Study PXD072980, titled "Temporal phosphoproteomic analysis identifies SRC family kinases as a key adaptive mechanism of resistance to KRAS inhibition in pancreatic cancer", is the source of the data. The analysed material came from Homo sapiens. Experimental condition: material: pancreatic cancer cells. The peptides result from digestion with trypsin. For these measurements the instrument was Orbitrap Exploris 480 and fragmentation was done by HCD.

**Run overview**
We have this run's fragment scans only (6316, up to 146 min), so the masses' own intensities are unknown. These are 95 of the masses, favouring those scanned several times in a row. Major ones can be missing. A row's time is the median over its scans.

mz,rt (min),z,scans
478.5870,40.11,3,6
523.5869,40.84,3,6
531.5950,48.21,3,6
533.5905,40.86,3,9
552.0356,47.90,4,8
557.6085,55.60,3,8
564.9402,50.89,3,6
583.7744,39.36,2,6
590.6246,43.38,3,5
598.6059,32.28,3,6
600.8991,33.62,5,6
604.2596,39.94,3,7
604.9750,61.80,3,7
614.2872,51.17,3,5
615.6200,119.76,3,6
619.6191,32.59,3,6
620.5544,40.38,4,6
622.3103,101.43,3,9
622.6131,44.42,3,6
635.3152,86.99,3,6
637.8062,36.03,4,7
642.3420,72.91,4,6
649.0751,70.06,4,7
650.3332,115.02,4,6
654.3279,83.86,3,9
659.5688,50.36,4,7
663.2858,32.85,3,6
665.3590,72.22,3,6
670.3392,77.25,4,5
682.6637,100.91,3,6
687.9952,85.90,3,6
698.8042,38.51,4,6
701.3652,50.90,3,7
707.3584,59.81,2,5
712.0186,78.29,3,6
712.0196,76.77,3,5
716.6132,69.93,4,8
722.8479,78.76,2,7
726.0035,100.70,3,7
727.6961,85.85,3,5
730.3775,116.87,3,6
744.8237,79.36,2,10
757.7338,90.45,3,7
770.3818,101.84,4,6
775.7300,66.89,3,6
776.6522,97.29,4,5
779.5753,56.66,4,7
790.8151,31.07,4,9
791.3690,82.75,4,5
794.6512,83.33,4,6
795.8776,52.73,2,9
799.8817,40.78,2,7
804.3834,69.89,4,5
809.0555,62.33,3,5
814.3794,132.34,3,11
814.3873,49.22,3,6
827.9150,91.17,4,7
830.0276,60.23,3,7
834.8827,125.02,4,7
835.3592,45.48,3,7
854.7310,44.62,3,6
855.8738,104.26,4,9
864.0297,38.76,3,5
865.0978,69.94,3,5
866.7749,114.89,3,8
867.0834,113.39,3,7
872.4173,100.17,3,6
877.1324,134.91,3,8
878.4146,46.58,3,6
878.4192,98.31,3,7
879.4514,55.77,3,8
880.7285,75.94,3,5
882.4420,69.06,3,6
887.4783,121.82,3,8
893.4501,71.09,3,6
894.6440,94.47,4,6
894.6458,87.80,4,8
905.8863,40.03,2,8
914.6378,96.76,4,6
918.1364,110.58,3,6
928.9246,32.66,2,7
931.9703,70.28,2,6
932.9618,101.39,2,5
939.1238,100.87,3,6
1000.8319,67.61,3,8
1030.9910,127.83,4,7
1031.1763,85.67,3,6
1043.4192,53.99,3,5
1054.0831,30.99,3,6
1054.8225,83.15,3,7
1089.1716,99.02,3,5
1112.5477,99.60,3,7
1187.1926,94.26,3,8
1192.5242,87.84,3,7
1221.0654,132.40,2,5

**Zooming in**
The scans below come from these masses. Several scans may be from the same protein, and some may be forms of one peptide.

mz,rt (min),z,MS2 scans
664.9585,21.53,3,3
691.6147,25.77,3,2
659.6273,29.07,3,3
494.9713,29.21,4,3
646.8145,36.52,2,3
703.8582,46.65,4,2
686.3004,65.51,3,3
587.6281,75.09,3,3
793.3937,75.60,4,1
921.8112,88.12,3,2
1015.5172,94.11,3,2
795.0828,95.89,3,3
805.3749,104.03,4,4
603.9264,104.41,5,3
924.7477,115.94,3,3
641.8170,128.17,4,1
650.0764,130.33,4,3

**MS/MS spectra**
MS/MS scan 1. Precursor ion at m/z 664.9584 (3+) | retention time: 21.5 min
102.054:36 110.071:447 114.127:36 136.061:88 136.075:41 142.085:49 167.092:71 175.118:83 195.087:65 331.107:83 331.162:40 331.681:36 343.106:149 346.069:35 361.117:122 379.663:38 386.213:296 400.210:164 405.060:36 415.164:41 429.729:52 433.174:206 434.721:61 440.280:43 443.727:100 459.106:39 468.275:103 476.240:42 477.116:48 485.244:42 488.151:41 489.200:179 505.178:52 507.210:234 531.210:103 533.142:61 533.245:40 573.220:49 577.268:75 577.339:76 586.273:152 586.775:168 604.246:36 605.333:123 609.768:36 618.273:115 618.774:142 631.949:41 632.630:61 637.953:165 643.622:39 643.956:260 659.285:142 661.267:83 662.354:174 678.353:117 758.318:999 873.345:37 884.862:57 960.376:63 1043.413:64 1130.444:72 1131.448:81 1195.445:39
Matches:
* [+304.2071]-YHGHSM[+15.9949]SDPGVSY[+79.9663]R (prob. 99%)
Source protein: Pyruvate dehydrogenase E1 component subunit alpha, somatic form, mitochondrial (PDHA1, P08559) (or a close relative)
Fragment ions:
175.118  y1
505.178  y3
604.246  y4
661.267  y5
758.318  y6
379.663  y6^2+
873.345  y7
960.376  y8
468.275  b1
605.333  b2
662.354  b3
331.681  b3^2+
400.210  b4^2+
443.727  b5^2+
618.273  b8^2+
488.151  y3-NH3
1043.413  y9-CH4SO
1130.444  y10-CH4SO
434.721  b5-H2O^2+
440.280  a1
577.339  a2
643.622  p-CH4SO^3+
659.285  p-NH3^3+
167.092  internal HG-CO
195.087  internal HG
110.071  H immonium
136.075  Y immonium
618.774  b8^2+ M+1
1131.448  y10-CH4SO M+1

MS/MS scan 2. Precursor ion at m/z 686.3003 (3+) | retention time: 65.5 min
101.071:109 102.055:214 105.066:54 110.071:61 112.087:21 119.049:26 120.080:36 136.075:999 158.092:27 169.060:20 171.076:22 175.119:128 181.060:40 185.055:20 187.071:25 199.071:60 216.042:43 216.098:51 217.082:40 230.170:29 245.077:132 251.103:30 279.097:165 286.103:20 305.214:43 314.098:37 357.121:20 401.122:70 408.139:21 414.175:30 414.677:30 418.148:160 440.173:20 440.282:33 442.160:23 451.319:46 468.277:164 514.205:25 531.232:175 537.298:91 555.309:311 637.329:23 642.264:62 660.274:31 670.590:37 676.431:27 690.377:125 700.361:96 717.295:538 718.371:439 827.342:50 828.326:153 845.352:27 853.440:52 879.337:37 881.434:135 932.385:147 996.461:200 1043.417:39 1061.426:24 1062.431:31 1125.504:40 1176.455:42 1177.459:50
Matches:
* [+304.2071]-YSYYDESQGEIY[+79.9663]R (prob. 99%)
Source protein: Protein MEMO1 (MEMO1, Q9Y316)
Fragment ions:
175.119  y1
418.148  y2
531.232  y3
660.274  y4
717.295  y5
845.352  y6
932.385  y7
1061.426  y8
1176.455  y9
468.277  b1
555.309  b2
718.371  b3
881.434  b4
996.461  b5
1125.504  b6
158.092  y1-NH3
401.122  y2-NH3
514.205  y3-NH3
642.264  y4-H2O
827.342  y6-H2O
828.326  y6-NH3
414.175  y6-H2O^2+
1043.417  y8-H2O
537.298  b2-H2O
700.361  b3-H2O
440.282  a1
690.377  a3
853.440  a4
169.060  internal GE-H2O
187.071  internal GE
199.071  internal ES-H2O
216.098  internal SQ
217.082  internal ES
245.077  internal DE
251.103  internal SY
279.097  internal YD
357.121  internal IY[+79.9663]
408.139  internal YDE
442.160  internal YYD
101.071  Q immonium
102.055  E immonium
112.087  R-NH3 immonium
136.075  Y immonium
216.042  Y(ph) immonium
305.214  whole tag
414.677  y6-H2O^2+ M+1
1062.431  y8 M+1
1177.459  y9 M+1

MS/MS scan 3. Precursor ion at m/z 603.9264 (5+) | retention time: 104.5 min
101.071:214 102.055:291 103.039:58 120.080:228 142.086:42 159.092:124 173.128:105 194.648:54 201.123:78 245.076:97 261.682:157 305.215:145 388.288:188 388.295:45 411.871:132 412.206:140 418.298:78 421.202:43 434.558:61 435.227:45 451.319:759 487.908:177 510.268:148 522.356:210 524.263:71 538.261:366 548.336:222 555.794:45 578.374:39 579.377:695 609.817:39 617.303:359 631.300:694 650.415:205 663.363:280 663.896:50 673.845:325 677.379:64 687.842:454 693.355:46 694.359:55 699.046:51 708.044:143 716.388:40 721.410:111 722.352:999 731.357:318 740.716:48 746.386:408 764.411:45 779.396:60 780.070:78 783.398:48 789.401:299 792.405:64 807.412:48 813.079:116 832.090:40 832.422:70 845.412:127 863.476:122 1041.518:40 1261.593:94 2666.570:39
Matches:
* [+304.2071]-ERLY[+79.9663]EWISIDK[+304.2071]DEAGAK[+304.2071] (prob. 99%)
Source protein: Phosphatidylinositol 3,4,5-trisphosphate 5-phosphatase 2 (INPPL1, O15357)
Fragment ions:
451.319  y1
522.356  y2
261.682  y2^2+
579.377  y3
650.415  y4
663.896  y7^2+
721.410  y8^2+
538.261  b5^2+
1261.593  b6
631.300  b6^2+
687.842  b7^2+
731.357  b8^2+
845.412  b10^2+
708.044  b11^3+
746.386  b12^3+
789.401  b13^3+
813.079  b14^3+
832.090  b15^3+
722.352  b8-H2O^2+
173.128  internal IS-CO
201.123  internal IS
245.076  internal DE
548.336  internal DK[+304.2071]
663.363  internal DK[+304.2071]D
677.379  internal K[+304.2071]DE
792.405  internal DK[+304.2071]DE
102.055  E immonium
159.092  W immonium
305.215  whole tag
832.422  b15^3+ M+1

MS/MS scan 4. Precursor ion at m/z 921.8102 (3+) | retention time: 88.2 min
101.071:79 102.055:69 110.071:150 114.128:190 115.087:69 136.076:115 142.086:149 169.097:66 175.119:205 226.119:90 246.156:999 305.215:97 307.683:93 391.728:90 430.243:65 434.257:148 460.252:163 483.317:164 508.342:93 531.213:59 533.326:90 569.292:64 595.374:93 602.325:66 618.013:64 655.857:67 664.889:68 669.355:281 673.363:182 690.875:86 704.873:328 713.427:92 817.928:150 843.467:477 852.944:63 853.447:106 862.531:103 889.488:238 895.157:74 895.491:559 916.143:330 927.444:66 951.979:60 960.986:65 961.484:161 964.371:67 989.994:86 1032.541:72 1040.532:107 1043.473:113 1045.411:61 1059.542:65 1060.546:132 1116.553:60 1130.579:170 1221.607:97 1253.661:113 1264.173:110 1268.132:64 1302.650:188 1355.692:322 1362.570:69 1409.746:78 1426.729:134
Matches:
* [+304.2071]-EVK[+304.2071]Y[+79.9663]EAPQATDGLAGALDAR (prob. 99%)
Source protein: Target of Myb1 membrane trafficking protein (TOM1, O60784)
Fragment ions:
175.119  y1
246.156  y2
602.325  y6
673.363  y7
843.467  y9
1059.542  y11
1130.579  y12
1355.692  y14
1426.729  y15
434.257  b1
533.326  b2
483.317  b3^2+
669.355  b5^2+
704.873  b6^2+
852.944  b9^2+
960.986  b11^2+
951.979  b11-H2O^2+
916.143  p-NH3^3+
169.097  internal AP
226.119  internal PQ
101.071  Q immonium
102.055  E immonium
136.076  Y immonium
305.215  whole tag
853.447  b9^2+ M+1

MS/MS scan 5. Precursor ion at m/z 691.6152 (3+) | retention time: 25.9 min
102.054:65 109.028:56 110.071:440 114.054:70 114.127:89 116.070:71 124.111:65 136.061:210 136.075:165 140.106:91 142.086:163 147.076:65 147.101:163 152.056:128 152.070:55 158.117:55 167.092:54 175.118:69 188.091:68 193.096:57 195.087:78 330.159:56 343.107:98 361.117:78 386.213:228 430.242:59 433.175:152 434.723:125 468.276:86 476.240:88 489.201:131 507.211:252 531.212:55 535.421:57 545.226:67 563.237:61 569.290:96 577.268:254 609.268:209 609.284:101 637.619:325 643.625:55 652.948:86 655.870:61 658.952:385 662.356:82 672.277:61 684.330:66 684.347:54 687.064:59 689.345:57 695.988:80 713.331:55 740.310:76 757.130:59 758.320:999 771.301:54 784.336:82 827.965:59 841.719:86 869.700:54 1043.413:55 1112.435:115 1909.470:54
Relative to scan 1, the neutral mass is about 79.97 Da heavier. Recurring here: that scan's b1, b3, y1 and y6.
Matches:
* [+304.2071]-YHGHS[+79.9663]M[+15.9949]SDPGVSY[+79.9663]R (prob. 85%)
Source protein: Pyruvate dehydrogenase E1 component subunit alpha, somatic form, mitochondrial (PDHA1, P08559) (or a close relative)
Fragment ions:
175.118  y1
758.320  y6
468.276  b1
662.356  b3
740.310  y6-H2O
1043.413  y9-CH4SO
434.723  b5-H3PO4^2+
609.268  b8-H3PO4^2+
658.952  p-H3PO4^3+
110.071  H immonium
136.075  Y immonium

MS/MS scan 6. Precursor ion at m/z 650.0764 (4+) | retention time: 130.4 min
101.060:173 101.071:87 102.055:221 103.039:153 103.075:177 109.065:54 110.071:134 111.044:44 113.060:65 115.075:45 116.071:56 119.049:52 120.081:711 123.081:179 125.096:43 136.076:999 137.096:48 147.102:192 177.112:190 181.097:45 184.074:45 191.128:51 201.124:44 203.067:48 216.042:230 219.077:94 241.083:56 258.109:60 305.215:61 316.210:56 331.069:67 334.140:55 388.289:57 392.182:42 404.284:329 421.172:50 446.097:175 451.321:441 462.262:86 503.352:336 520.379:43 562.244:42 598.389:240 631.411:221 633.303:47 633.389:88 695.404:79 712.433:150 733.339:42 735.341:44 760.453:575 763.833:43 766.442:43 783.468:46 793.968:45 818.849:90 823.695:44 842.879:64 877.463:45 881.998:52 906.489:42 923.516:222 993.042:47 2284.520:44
Matches:
* [+304.2071]-VVQEYIDAFSDY[+79.9663]ANFK[+304.2071] (prob. 85%)
* [+304.2071]-VVQEYIDAFS[+79.9663]DYANFK[+304.2071] (prob. 15%)
The fragments leave the site open.
Source protein: Receptor-type tyrosine-protein phosphatase alpha (PTPRA, P18433)
Fragment ions for the first candidate:
451.321  y1
598.389  y2
712.433  y3
783.468  y4
404.284  b1
503.352  b2
631.411  b3
760.453  b4
923.516  b5
695.404  y3-NH3
766.442  y4-NH3
906.489  b5-NH3
203.067  internal SD
258.109  internal QE
334.140  internal DAF
392.182  internal YID
421.172  internal QEY
446.097  internal SDY[+79.9663]
101.071  Q immonium
102.055  E immonium
120.081  F immonium
136.076  Y immonium
216.042  Y(ph) immonium
305.215  whole tag

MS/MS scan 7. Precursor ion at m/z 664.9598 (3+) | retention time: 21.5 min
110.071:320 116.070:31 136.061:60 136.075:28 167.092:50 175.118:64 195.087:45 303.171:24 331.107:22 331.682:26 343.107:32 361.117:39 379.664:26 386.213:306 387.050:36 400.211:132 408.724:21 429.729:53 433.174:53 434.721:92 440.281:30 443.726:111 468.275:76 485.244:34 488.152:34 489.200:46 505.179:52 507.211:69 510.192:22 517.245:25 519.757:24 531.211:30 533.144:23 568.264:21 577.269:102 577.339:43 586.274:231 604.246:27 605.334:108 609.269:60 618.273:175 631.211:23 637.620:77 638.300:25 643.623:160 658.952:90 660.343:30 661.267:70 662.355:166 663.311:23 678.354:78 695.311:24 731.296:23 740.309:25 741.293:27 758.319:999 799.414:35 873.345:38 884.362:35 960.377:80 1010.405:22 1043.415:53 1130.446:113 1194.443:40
The same precursor as scan 1 and at about the same time. Shared peaks include that scan's y1, y3, y4, y5, y6, y6^2+, y7 and y8.
Matches:
* [+304.2071]-YHGHSM[+15.9949]SDPGVSY[+79.9663]R (prob. 99%)
Source protein: Pyruvate dehydrogenase E1 component subunit alpha, somatic form, mitochondrial (PDHA1, P08559) (or a close relative)
Fragment ions:
175.118  y1
505.179  y3
604.246  y4
661.267  y5
758.319  y6
379.664  y6^2+
873.345  y7
960.377  y8
1194.443  y10
468.275  b1
605.334  b2
303.171  b2^2+
662.355  b3
331.682  b3^2+
799.414  b4
400.211  b4^2+
443.726  b5^2+
517.245  b6^2+
618.273  b8^2+
695.311  b10^2+
488.152  y3-NH3
740.309  y6-H2O
741.293  y6-NH3
1043.415  y9-CH4SO
1130.446  y10-CH4SO
434.721  b5-H2O^2+
609.269  b8-H2O^2+
440.281  a1
577.339  a2
643.623  p-CH4SO^3+
658.952  p-H2O^3+
167.092  internal HG-CO
195.087  internal HG
110.071  H immonium
136.075  Y immonium

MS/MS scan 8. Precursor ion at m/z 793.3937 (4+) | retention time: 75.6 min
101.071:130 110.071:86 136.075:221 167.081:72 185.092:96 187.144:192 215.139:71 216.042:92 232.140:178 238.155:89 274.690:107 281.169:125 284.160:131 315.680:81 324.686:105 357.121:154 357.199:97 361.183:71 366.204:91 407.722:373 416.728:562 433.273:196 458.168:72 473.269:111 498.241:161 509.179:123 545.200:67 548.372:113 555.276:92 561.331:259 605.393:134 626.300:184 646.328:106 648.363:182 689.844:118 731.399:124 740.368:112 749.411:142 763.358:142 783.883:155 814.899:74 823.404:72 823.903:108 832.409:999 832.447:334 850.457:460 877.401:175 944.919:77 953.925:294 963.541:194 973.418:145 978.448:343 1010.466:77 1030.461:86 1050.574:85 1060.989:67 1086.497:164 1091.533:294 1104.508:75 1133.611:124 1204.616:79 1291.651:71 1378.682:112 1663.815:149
Matches:
* [+304.2071]-QQSTTLSTLY[+79.9663]PSTSSLLTNHQHEGR (prob. 99%)
Source protein: Signal transducing adapter molecule 1 (STAM, Q92783)
Fragment ions:
232.140  y2
361.183  y3
498.241  y4
626.300  y5
763.358  y6
877.401  y7
978.448  y8
1091.533  y9
1204.616  y10
1291.651  y11
646.328  y11^2+
1378.682  y12
689.844  y12^2+
740.368  y13^2+
783.883  y14^2+
1663.815  y15
832.409  y15^2+
555.276  y15^3+
953.925  y16^2+
1010.466  y17^2+
1060.989  y18^2+
1104.508  y19^2+
433.273  b1
561.331  b2
648.363  b3
749.411  b4
850.457  b5
963.541  b6
1050.574  b7
823.404  y15-H2O^2+
823.903  y15-NH3^2+
944.919  y16-H2O^2+
731.399  b4-H2O
832.447  b5-H2O
1133.611  b8-H2O
167.081  internal PS-H2O
185.092  internal PS
187.144  internal TL-CO
215.139  internal TL
357.121  internal LY[+79.9663]
458.168  internal TLY[+79.9663]
545.200  internal STLY[+79.9663]
101.071  Q immonium
110.071  H immonium
136.075  Y immonium
216.042  Y(ph) immonium

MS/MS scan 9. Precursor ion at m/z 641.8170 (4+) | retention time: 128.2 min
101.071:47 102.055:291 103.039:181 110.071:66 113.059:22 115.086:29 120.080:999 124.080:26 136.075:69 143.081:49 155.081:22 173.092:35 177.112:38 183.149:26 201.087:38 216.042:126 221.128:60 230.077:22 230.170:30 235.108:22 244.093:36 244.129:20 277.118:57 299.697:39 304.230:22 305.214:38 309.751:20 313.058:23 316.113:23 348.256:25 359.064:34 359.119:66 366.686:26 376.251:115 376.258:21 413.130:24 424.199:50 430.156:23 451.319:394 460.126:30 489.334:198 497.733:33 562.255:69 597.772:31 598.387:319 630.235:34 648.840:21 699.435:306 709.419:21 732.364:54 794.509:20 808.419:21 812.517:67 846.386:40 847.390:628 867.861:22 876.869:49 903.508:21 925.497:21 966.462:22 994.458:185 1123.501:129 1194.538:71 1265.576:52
Matches:
* [+304.2071]-AIY[+79.9663]DFEAAEDNELTFK[+304.2071] (prob. 99%)
Source protein: Signal transducing adapter molecule 1 (STAM, Q92783)
Fragment ions:
451.319  y1
598.387  y2
299.697  y2^2+
699.435  y3
812.517  y4
376.251  b1
489.334  b2
732.364  b3
847.390  b4
994.458  b5
1123.501  b6
1194.538  b7
1265.576  b8
794.509  y4-H2O
348.256  a1
966.462  a5
115.086  internal AA-CO
143.081  internal AA
173.092  internal EA-CO
201.087  internal EA
230.077  internal DN
244.093  internal NE
277.118  internal FE
316.113  internal AED
359.064  internal Y[+79.9663]D
359.119  internal EDN
430.156  internal AEDN
102.055  E immonium
120.080  F immonium
136.075  Y immonium
216.042  Y(ph) immonium
305.214  whole tag

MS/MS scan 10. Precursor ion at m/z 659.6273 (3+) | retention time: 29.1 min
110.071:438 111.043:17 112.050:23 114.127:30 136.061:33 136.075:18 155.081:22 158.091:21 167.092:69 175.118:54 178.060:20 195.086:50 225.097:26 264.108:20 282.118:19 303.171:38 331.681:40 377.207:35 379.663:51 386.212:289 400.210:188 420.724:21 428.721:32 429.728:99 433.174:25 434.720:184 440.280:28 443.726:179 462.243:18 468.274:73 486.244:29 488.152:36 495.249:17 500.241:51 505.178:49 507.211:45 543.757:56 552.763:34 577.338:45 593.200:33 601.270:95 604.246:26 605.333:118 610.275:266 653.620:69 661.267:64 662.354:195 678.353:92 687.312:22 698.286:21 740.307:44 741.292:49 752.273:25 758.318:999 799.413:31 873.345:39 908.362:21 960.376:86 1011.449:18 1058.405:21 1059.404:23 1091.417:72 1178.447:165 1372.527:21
Relative to scan 1, the neutral mass is about 15.99 Da lighter. Recurring here: scan 1's y1, y3, y4, y5, y6, y6^2+, y7 and y8. Moved by the same mass, divided by the ion's charge: scan 1's b8^2+ to 610.275.
Matches:
* [+304.2071]-YHGHSMSDPGVSY[+79.9663]R (prob. 99%)
Source protein: Pyruvate dehydrogenase E1 component subunit alpha, somatic form, mitochondrial (PDHA1, P08559) (or a close relative)
Fragment ions:
175.118  y1
505.178  y3
604.246  y4
661.267  y5
758.318  y6
379.663  y6^2+
873.345  y7
960.376  y8
1091.417  y9
1178.447  y10
1372.527  y12
468.274  b1
605.333  b2
303.171  b2^2+
662.354  b3
331.681  b3^2+
799.413  b4
400.210  b4^2+
443.726  b5^2+
552.763  b7^2+
610.275  b8^2+
687.312  b10^2+
158.091  y1-NH3
488.152  y3-NH3
740.307  y6-H2O
741.292  y6-NH3
434.720  b5-H2O^2+
500.241  b6-H2O^2+
543.757  b7-H2O^2+
601.270  b8-H2O^2+
440.280  a1
577.338  a2
653.620  p-H2O^3+
155.081  internal PG
167.092  internal HG-CO
195.086  internal HG
225.097  internal HS
264.108  internal GHS-H2O
282.118  internal GHS
110.071  H immonium
136.075  Y immonium

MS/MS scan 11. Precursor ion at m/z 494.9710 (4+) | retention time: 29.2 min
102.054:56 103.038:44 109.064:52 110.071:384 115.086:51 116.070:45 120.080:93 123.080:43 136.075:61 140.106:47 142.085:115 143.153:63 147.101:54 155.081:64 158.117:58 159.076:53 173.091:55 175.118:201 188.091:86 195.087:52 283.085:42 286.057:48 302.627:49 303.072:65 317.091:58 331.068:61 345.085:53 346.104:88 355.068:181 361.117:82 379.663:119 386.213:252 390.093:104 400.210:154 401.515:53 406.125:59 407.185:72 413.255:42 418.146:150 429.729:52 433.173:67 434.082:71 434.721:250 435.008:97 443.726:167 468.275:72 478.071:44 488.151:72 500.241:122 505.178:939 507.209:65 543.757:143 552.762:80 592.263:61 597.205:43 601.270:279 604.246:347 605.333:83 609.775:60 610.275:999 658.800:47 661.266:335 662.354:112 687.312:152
The same neutral mass as scan 10, in a different charge state and at about the same time. Recurring here: that scan's b7^2+, b8^2+, b10^2+, y1, y3, y4, y5 and y6^2+.
Matches:
* [+304.2071]-YHGHSMSDPGVSY[+79.9663]R (prob. 99%)
Source protein: Pyruvate dehydrogenase E1 component subunit alpha, somatic form, mitochondrial (PDHA1, P08559) (or a close relative)
Fragment ions:
175.118  y1
418.146  y2
505.178  y3
604.246  y4
302.627  y4^2+
661.266  y5
379.663  y6^2+
468.275  b1
605.333  b2
662.354  b3
400.210  b4^2+
443.726  b5^2+
552.762  b7^2+
610.275  b8^2+
407.185  b8^3+
658.800  b9^2+
687.312  b10^2+
488.151  y3-NH3
434.721  b5-H2O^2+
500.241  b6-H2O^2+
543.757  b7-H2O^2+
601.270  b8-H2O^2+
155.081  internal PG
195.087  internal HG
303.072  internal SY[+79.9663]-CO
331.068  internal SY[+79.9663]
110.071  H immonium
136.075  Y immonium

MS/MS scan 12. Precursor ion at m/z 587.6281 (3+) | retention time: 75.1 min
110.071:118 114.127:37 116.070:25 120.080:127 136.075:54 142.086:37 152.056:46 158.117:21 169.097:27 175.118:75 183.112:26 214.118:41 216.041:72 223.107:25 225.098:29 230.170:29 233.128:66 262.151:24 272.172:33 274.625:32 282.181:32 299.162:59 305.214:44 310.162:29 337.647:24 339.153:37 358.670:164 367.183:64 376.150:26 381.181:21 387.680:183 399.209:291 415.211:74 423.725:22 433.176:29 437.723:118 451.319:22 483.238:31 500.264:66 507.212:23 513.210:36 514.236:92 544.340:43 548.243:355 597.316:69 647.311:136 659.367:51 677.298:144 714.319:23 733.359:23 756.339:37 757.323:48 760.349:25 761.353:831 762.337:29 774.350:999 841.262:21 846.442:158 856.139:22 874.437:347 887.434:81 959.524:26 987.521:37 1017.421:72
Matches:
* [+304.2071]-Y[+79.9663]VNILPYDHSR (prob. 99%)
Source protein: Receptor-type tyrosine-protein phosphatase alpha (PTPRA, P18433)
Fragment ions:
175.118  y1
262.151  y2
399.209  y3
514.236  y4
677.298  y5
339.153  y5^2+
774.350  y6
387.680  y6^2+
887.434  y7
548.243  b1
647.311  b2
761.353  b3
874.437  b4
987.521  b5
756.339  y6-H2O
757.323  y6-NH3
733.359  a3
846.442  a4
959.524  a5
214.118  internal VN
225.098  internal HS
376.150  internal PYD
513.210  internal PYDH
110.071  H immonium
136.075  Y immonium
216.041  Y(ph) immonium
305.214  whole tag

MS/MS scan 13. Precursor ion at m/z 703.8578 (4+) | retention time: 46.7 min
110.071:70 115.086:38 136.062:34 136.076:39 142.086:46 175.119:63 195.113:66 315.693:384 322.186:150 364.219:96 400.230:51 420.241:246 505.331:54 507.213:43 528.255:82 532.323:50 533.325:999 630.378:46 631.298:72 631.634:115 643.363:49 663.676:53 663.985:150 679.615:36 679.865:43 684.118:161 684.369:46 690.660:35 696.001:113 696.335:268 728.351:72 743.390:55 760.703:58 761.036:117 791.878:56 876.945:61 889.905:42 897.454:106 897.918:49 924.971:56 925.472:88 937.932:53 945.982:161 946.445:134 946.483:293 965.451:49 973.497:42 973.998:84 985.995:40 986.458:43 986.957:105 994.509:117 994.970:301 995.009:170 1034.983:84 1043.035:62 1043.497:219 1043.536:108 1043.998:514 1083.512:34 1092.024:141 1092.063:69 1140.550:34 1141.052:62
Matches:
* [+304.2071]-DLPPPPPPDRPY[+79.9663]SVGAESRPQR (prob. 50%)
* [+304.2071]-DLPPPPPPDRPYS[+79.9663]VGAESRPQR (prob. 45%)
The fragments leave the site open.
Source protein: E3 ubiquitin-protein ligase CBL (CBL, P22681)
Fragment ions for the first candidate:
175.119  y1
400.230  y3
643.363  y5
322.186  y5^2+
791.878  y13^2+
528.255  y13^3+
897.918  y15^2+
946.445  y16^2+
631.298  y16^3+
994.970  y17^2+
1043.497  y18^2+
696.001  y18^3+
1092.024  y19^2+
728.351  y19^3+
1140.550  y20^2+
760.703  y20^3+
420.241  b1
533.325  b2
630.378  b3
937.932  y16-NH3^2+
986.458  y17-NH3^2+
1034.983  y18-NH3^2+
1083.512  y19-NH3^2+
505.331  a2
195.113  internal PP
136.076  Y immonium
631.634  y16^3+ M+1
696.335  y18^3+ M+1
761.036  y20^3+ M+1
1043.998  y18^2+ M+1
1141.052  y20^2+ M+1

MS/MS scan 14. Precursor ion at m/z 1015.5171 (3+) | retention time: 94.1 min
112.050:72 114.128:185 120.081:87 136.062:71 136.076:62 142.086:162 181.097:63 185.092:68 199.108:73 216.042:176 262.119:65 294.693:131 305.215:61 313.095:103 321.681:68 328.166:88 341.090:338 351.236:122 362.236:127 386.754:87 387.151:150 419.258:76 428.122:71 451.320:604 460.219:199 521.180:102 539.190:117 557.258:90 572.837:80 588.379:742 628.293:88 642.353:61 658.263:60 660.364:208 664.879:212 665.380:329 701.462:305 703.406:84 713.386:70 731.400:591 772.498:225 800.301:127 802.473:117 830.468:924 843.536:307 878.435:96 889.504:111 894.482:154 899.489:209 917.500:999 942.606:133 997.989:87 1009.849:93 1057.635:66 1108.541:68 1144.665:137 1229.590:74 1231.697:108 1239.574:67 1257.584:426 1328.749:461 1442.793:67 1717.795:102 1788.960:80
Matches:
* [+304.2071]-GGPGSAVSPY[+79.9663]PTFNPSSDVAALHK[+304.2071] (prob. 99%)
Source protein: Annexin A1 (ANXA1, P04083)
Fragment ions:
451.320  y1
588.379  y2
294.693  y2^2+
701.462  y3
351.236  y3^2+
772.498  y4
386.754  y4^2+
843.536  y5
942.606  y6
1057.635  y7
1144.665  y8
572.837  y8^2+
1231.697  y9
1328.749  y10
664.879  y10^2+
1442.793  y11
894.482  y14^2+
362.236  b1
419.258  b2
660.364  b5
731.400  b6
830.468  b7
917.500  b8
1257.584  b10
642.353  b5-H2O
713.386  b6-H2O
899.489  b8-H2O
1239.574  b10-H2O
703.406  a6
802.473  a7
889.504  a8
1229.590  a10
1009.849  p-NH3^3+
181.097  internal PT-H2O
185.092  internal SP
199.108  internal PT
262.119  internal FN
313.095  internal PY[+79.9663]-CO
341.090  internal PY[+79.9663]
387.151  internal PSSD
428.122  internal SPY[+79.9663]
460.219  internal PTFN
539.190  internal PY[+79.9663]PT
557.258  internal PSSDVA
800.301  internal PY[+79.9663]PTFN
120.081  F immonium
136.076  Y immonium
216.042  Y(ph) immonium
305.215  whole tag
665.380  y10^2+ M+1

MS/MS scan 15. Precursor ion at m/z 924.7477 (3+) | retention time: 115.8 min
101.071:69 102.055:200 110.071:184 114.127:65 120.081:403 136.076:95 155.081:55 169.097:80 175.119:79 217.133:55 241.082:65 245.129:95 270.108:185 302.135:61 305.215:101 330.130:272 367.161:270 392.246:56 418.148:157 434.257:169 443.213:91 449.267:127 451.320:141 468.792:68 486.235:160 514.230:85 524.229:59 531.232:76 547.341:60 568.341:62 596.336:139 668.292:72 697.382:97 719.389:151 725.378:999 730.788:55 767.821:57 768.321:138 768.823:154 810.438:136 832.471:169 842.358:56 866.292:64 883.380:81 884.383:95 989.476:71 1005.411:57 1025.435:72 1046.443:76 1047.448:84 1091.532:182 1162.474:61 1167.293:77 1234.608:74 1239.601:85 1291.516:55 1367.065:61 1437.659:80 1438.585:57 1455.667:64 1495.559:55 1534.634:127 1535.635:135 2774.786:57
Matches:
* [+304.2071]-SGFEPPGDFPFEDYSQHIY[+79.9663]R (prob. 99%)
Source protein: Formin-binding protein 1-like (FNBP1L, Q5T0N5)
Fragment ions:
175.119  y1
418.148  y2
531.232  y3
668.292  y4
883.380  y6
1046.443  y7
1534.634  y11
767.821  y11^2+
392.246  b1
449.267  b2
596.336  b3
725.378  b4
1091.532  b8
568.341  a3
697.382  a4
270.108  internal PGD
367.161  internal PPGD
514.230  internal PPGDF
101.071  Q immonium
102.055  E immonium
110.071  H immonium
120.081  F immonium
136.076  Y immonium
305.215  whole tag
1047.448  y7 M+1
1535.635  y11 M+1

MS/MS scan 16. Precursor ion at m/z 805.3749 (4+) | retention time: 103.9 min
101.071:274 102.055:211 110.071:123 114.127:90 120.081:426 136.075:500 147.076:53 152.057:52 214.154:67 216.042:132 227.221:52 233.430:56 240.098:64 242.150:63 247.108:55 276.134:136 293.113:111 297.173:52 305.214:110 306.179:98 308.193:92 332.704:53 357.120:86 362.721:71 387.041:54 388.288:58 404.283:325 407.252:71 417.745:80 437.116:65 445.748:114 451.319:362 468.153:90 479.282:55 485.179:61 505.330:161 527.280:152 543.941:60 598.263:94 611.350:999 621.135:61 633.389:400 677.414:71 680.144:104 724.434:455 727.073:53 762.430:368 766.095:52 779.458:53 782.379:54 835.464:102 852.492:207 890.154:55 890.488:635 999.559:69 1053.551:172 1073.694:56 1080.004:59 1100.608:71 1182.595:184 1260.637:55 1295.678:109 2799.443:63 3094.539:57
Matches:
* [+304.2071]-VTQEQYELY[+79.9663]C[+57.0215]EM[+15.9949]GSTFQLC[+57.0215]K[+304.2071] (prob. 85%)
* [+304.2071]-VTQEQYELYC[+57.0215]EM[+15.9949]GS[+79.9663]TFQLC[+57.0215]K[+304.2071] (prob. 10%)
The fragments leave the site open.
Source protein: E3 ubiquitin-protein ligase CBL (CBL, P22681) (or a close relative)
Fragment ions for the first candidate:
451.319  y1
611.350  y2
306.179  y2^2+
724.434  y3
362.721  y3^2+
852.492  y4
999.559  y5
1100.608  y6
404.283  b1
505.330  b2
633.389  b3
762.430  b4
890.488  b5
1053.551  b6
1182.595  b7
1295.678  b8
835.464  y4-NH3
214.154  internal QL-CO
242.150  internal QL
276.134  internal FQ
293.113  internal YE
357.120  internal LY[+79.9663]
437.116  internal C[+57.0215]EM[+15.9949]
680.144  internal Y[+79.9663]C[+57.0215]EM[+15.9949]
101.071  Q immonium
102.055  E immonium
120.081  F immonium
136.075  Y immonium
216.042  Y(ph) immonium
305.214  whole tag

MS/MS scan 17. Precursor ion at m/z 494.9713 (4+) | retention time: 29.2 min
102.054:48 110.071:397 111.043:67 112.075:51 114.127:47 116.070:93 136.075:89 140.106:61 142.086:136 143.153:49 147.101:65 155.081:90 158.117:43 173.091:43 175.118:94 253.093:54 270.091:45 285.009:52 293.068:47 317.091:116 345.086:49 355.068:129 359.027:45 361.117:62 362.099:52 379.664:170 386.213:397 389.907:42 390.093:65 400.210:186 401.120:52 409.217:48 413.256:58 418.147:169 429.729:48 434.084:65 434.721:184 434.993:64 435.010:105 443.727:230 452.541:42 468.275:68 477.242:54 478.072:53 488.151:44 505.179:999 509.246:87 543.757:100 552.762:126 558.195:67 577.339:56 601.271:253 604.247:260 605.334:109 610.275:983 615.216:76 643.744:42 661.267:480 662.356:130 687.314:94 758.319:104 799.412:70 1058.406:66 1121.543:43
Same precursor as scan 11 and at about the same time. The peaks in common include that scan's b8^2+, b10^2+, y1, y2, y3, y4, y5 and y6^2+.
Matches:
* [+304.2071]-YHGHSMSDPGVSY[+79.9663]R (prob. 99%)
Source protein: Pyruvate dehydrogenase E1 component subunit alpha, somatic form, mitochondrial (PDHA1, P08559) (or a close relative)
Fragment ions:
175.118  y1
418.147  y2
505.179  y3
253.093  y3^2+
604.247  y4
661.267  y5
758.319  y6
379.664  y6^2+
468.275  b1
605.334  b2
662.356  b3
799.412  b4
400.210  b4^2+
443.727  b5^2+
509.246  b6^2+
552.762  b7^2+
610.275  b8^2+
687.314  b10^2+
401.120  y2-NH3
488.151  y3-NH3
434.721  b5-H2O^2+
543.757  b7-H2O^2+
601.271  b8-H2O^2+
577.339  a2
155.081  internal PG
110.071  H immonium
136.075  Y immonium

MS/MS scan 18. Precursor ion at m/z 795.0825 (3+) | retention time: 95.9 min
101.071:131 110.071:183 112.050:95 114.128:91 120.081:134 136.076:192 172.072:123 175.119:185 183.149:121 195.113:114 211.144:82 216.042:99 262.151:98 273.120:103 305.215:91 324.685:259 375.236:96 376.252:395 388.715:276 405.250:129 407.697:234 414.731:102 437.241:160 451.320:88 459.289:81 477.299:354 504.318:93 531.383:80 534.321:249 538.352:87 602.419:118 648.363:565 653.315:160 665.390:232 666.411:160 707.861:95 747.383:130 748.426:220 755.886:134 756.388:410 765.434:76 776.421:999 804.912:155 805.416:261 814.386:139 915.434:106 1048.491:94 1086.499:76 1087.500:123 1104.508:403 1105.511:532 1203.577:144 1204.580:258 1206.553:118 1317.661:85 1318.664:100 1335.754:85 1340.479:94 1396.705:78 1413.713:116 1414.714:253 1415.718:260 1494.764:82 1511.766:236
Matches:
* [+304.2071]-ATGNQPPPLVGTY[+79.9663]NTLLSR (prob. 99%)
Source protein: Discoidin, CUB and LCCL domain-containing protein 2 (DCBLD2, Q96PD2)
Fragment ions:
175.119  y1
262.151  y2
375.236  y3
1104.508  y9
1203.577  y10
1413.713  y12
755.886  y13^2+
376.252  b1
477.299  b2
534.321  b3
648.363  b4
776.421  b5
1086.499  y9-H2O
459.289  b2-H2O
748.426  a5
273.120  internal TGN
405.250  internal PPPL
504.318  internal PPPLV
101.071  Q immonium
136.076  Y immonium
216.042  Y(ph) immonium
305.215  whole tag
1105.511  y9 M+1

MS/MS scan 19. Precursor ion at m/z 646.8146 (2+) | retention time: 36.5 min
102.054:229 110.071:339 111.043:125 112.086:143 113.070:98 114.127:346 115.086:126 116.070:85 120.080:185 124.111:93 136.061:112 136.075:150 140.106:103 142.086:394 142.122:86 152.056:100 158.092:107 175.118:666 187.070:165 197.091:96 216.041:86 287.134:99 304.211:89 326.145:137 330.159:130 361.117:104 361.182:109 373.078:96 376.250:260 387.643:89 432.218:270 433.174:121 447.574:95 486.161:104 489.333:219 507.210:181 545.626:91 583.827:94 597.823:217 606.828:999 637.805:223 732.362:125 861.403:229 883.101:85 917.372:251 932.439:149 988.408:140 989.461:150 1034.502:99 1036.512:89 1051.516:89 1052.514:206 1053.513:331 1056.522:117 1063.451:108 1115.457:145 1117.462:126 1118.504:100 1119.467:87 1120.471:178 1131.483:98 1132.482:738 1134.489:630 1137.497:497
Matches:
* [+304.2071]-ALY[+79.9663]EAGER (prob. 99%)
Source protein: Annexin A1 (ANXA1, P04083)
Fragment ions:
175.118  y1
361.182  y3
432.218  y4
917.372  y7
376.250  b1
489.333  b2
732.362  b3
861.403  b4
932.439  b5
989.461  b6
1118.504  b7
158.092  y1-NH3
287.134  y2-NH3
597.823  p-H3PO4^2+
637.805  p-H2O^2+
486.161  internal LY[+79.9663]E
102.054  E immonium
112.086  R-NH3 immonium
136.075  Y immonium
216.041  Y(ph) immonium

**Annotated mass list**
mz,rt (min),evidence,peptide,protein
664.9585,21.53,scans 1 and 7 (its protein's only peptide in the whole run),[+304.2071]-YHGHSM[+15.9949]SDPGVSY[+79.9663]R,PDHA1 (or a close relative) (rests on one peptide)
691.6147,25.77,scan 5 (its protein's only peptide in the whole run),[+304.2071]-YHGHS[+79.9663]M[+15.9949]SDPGVSY[+79.9663]R,PDHA1 (or a close relative) (rests on one peptide)
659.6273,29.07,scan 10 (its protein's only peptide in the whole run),[+304.2071]-YHGHSMSDPGVSY[+79.9663]R,PDHA1 (or a close relative) (rests on one peptide)
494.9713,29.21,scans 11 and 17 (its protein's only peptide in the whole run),[+304.2071]-YHGHSMSDPGVSY[+79.9663]R,PDHA1 (or a close relative) (rests on one peptide)
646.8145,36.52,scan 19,[+304.2071]-ALY[+79.9663]EAGER,ANXA1
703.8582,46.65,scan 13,[+304.2071]-DLPPPPPPDRPY[+79.9663]SVGAESRPQR (site uncertain),CBL
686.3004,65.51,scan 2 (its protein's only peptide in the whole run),[+304.2071]-YSYYDESQGEIY[+79.9663]R,MEMO1 (rests on one peptide)
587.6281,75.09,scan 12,[+304.2071]-Y[+79.9663]VNILPYDHSR,PTPRA
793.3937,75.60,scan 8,[+304.2071]-QQSTTLSTLY[+79.9663]PSTSSLLTNHQHEGR,STAM
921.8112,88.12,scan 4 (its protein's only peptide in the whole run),[+304.2071]-EVK[+304.2071]Y[+79.9663]EAPQATDGLAGALDAR,TOM1 (rests on one peptide)
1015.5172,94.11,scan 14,[+304.2071]-GGPGSAVSPY[+79.9663]PTFNPSSDVAALHK[+304.2071],ANXA1
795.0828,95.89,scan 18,[+304.2071]-ATGNQPPPLVGTY[+79.9663]NTLLSR,DCBLD2
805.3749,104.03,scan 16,[+304.2071]-VTQEQYELY[+79.9663]C[+57.0215]EM[+15.9949]GSTFQLC[+57.0215]K[+304.2071] (site uncertain),CBL (or a close relative)
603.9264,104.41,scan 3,[+304.2071]-ERLY[+79.9663]EWISIDK[+304.2071]DEAGAK[+304.2071],INPPL1
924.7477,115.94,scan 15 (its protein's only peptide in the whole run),[+304.2071]-SGFEPPGDFPFEDYSQHIY[+79.9663]R,FNBP1L (rests on one peptide)
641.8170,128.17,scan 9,[+304.2071]-AIY[+79.9663]DFEAAEDNELTFK[+304.2071],STAM
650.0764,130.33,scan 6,[+304.2071]-VVQEYIDAFSDY[+79.9663]ANFK[+304.2071] (site uncertain),PTPRA

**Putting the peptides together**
- Scans 6 and 12: 2 peptides of Receptor-type tyrosine-protein phosphatase alpha (PTPRA, P18433). These scans cover residues 271-281 and 787-802 of its 802 residues.
- Scans 8 and 9: 2 peptides of Signal transducing adapter molecule 1 (STAM, Q92783). These scans cover residues 189-213 and 217-232 of its 540 residues.
- Scans 13 and 16: 2 peptides of E3 ubiquitin-protein ligase CBL (CBL, P22681). These scans cover residues 363-382 and 541-562 of its 906 residues. 1 of the peptides could also come from a close relative.
- Scans 14 and 19: 2 peptides of Annexin A1 (ANXA1, P04083). These scans cover residues 30-53 and 205-212 of its 346 residues.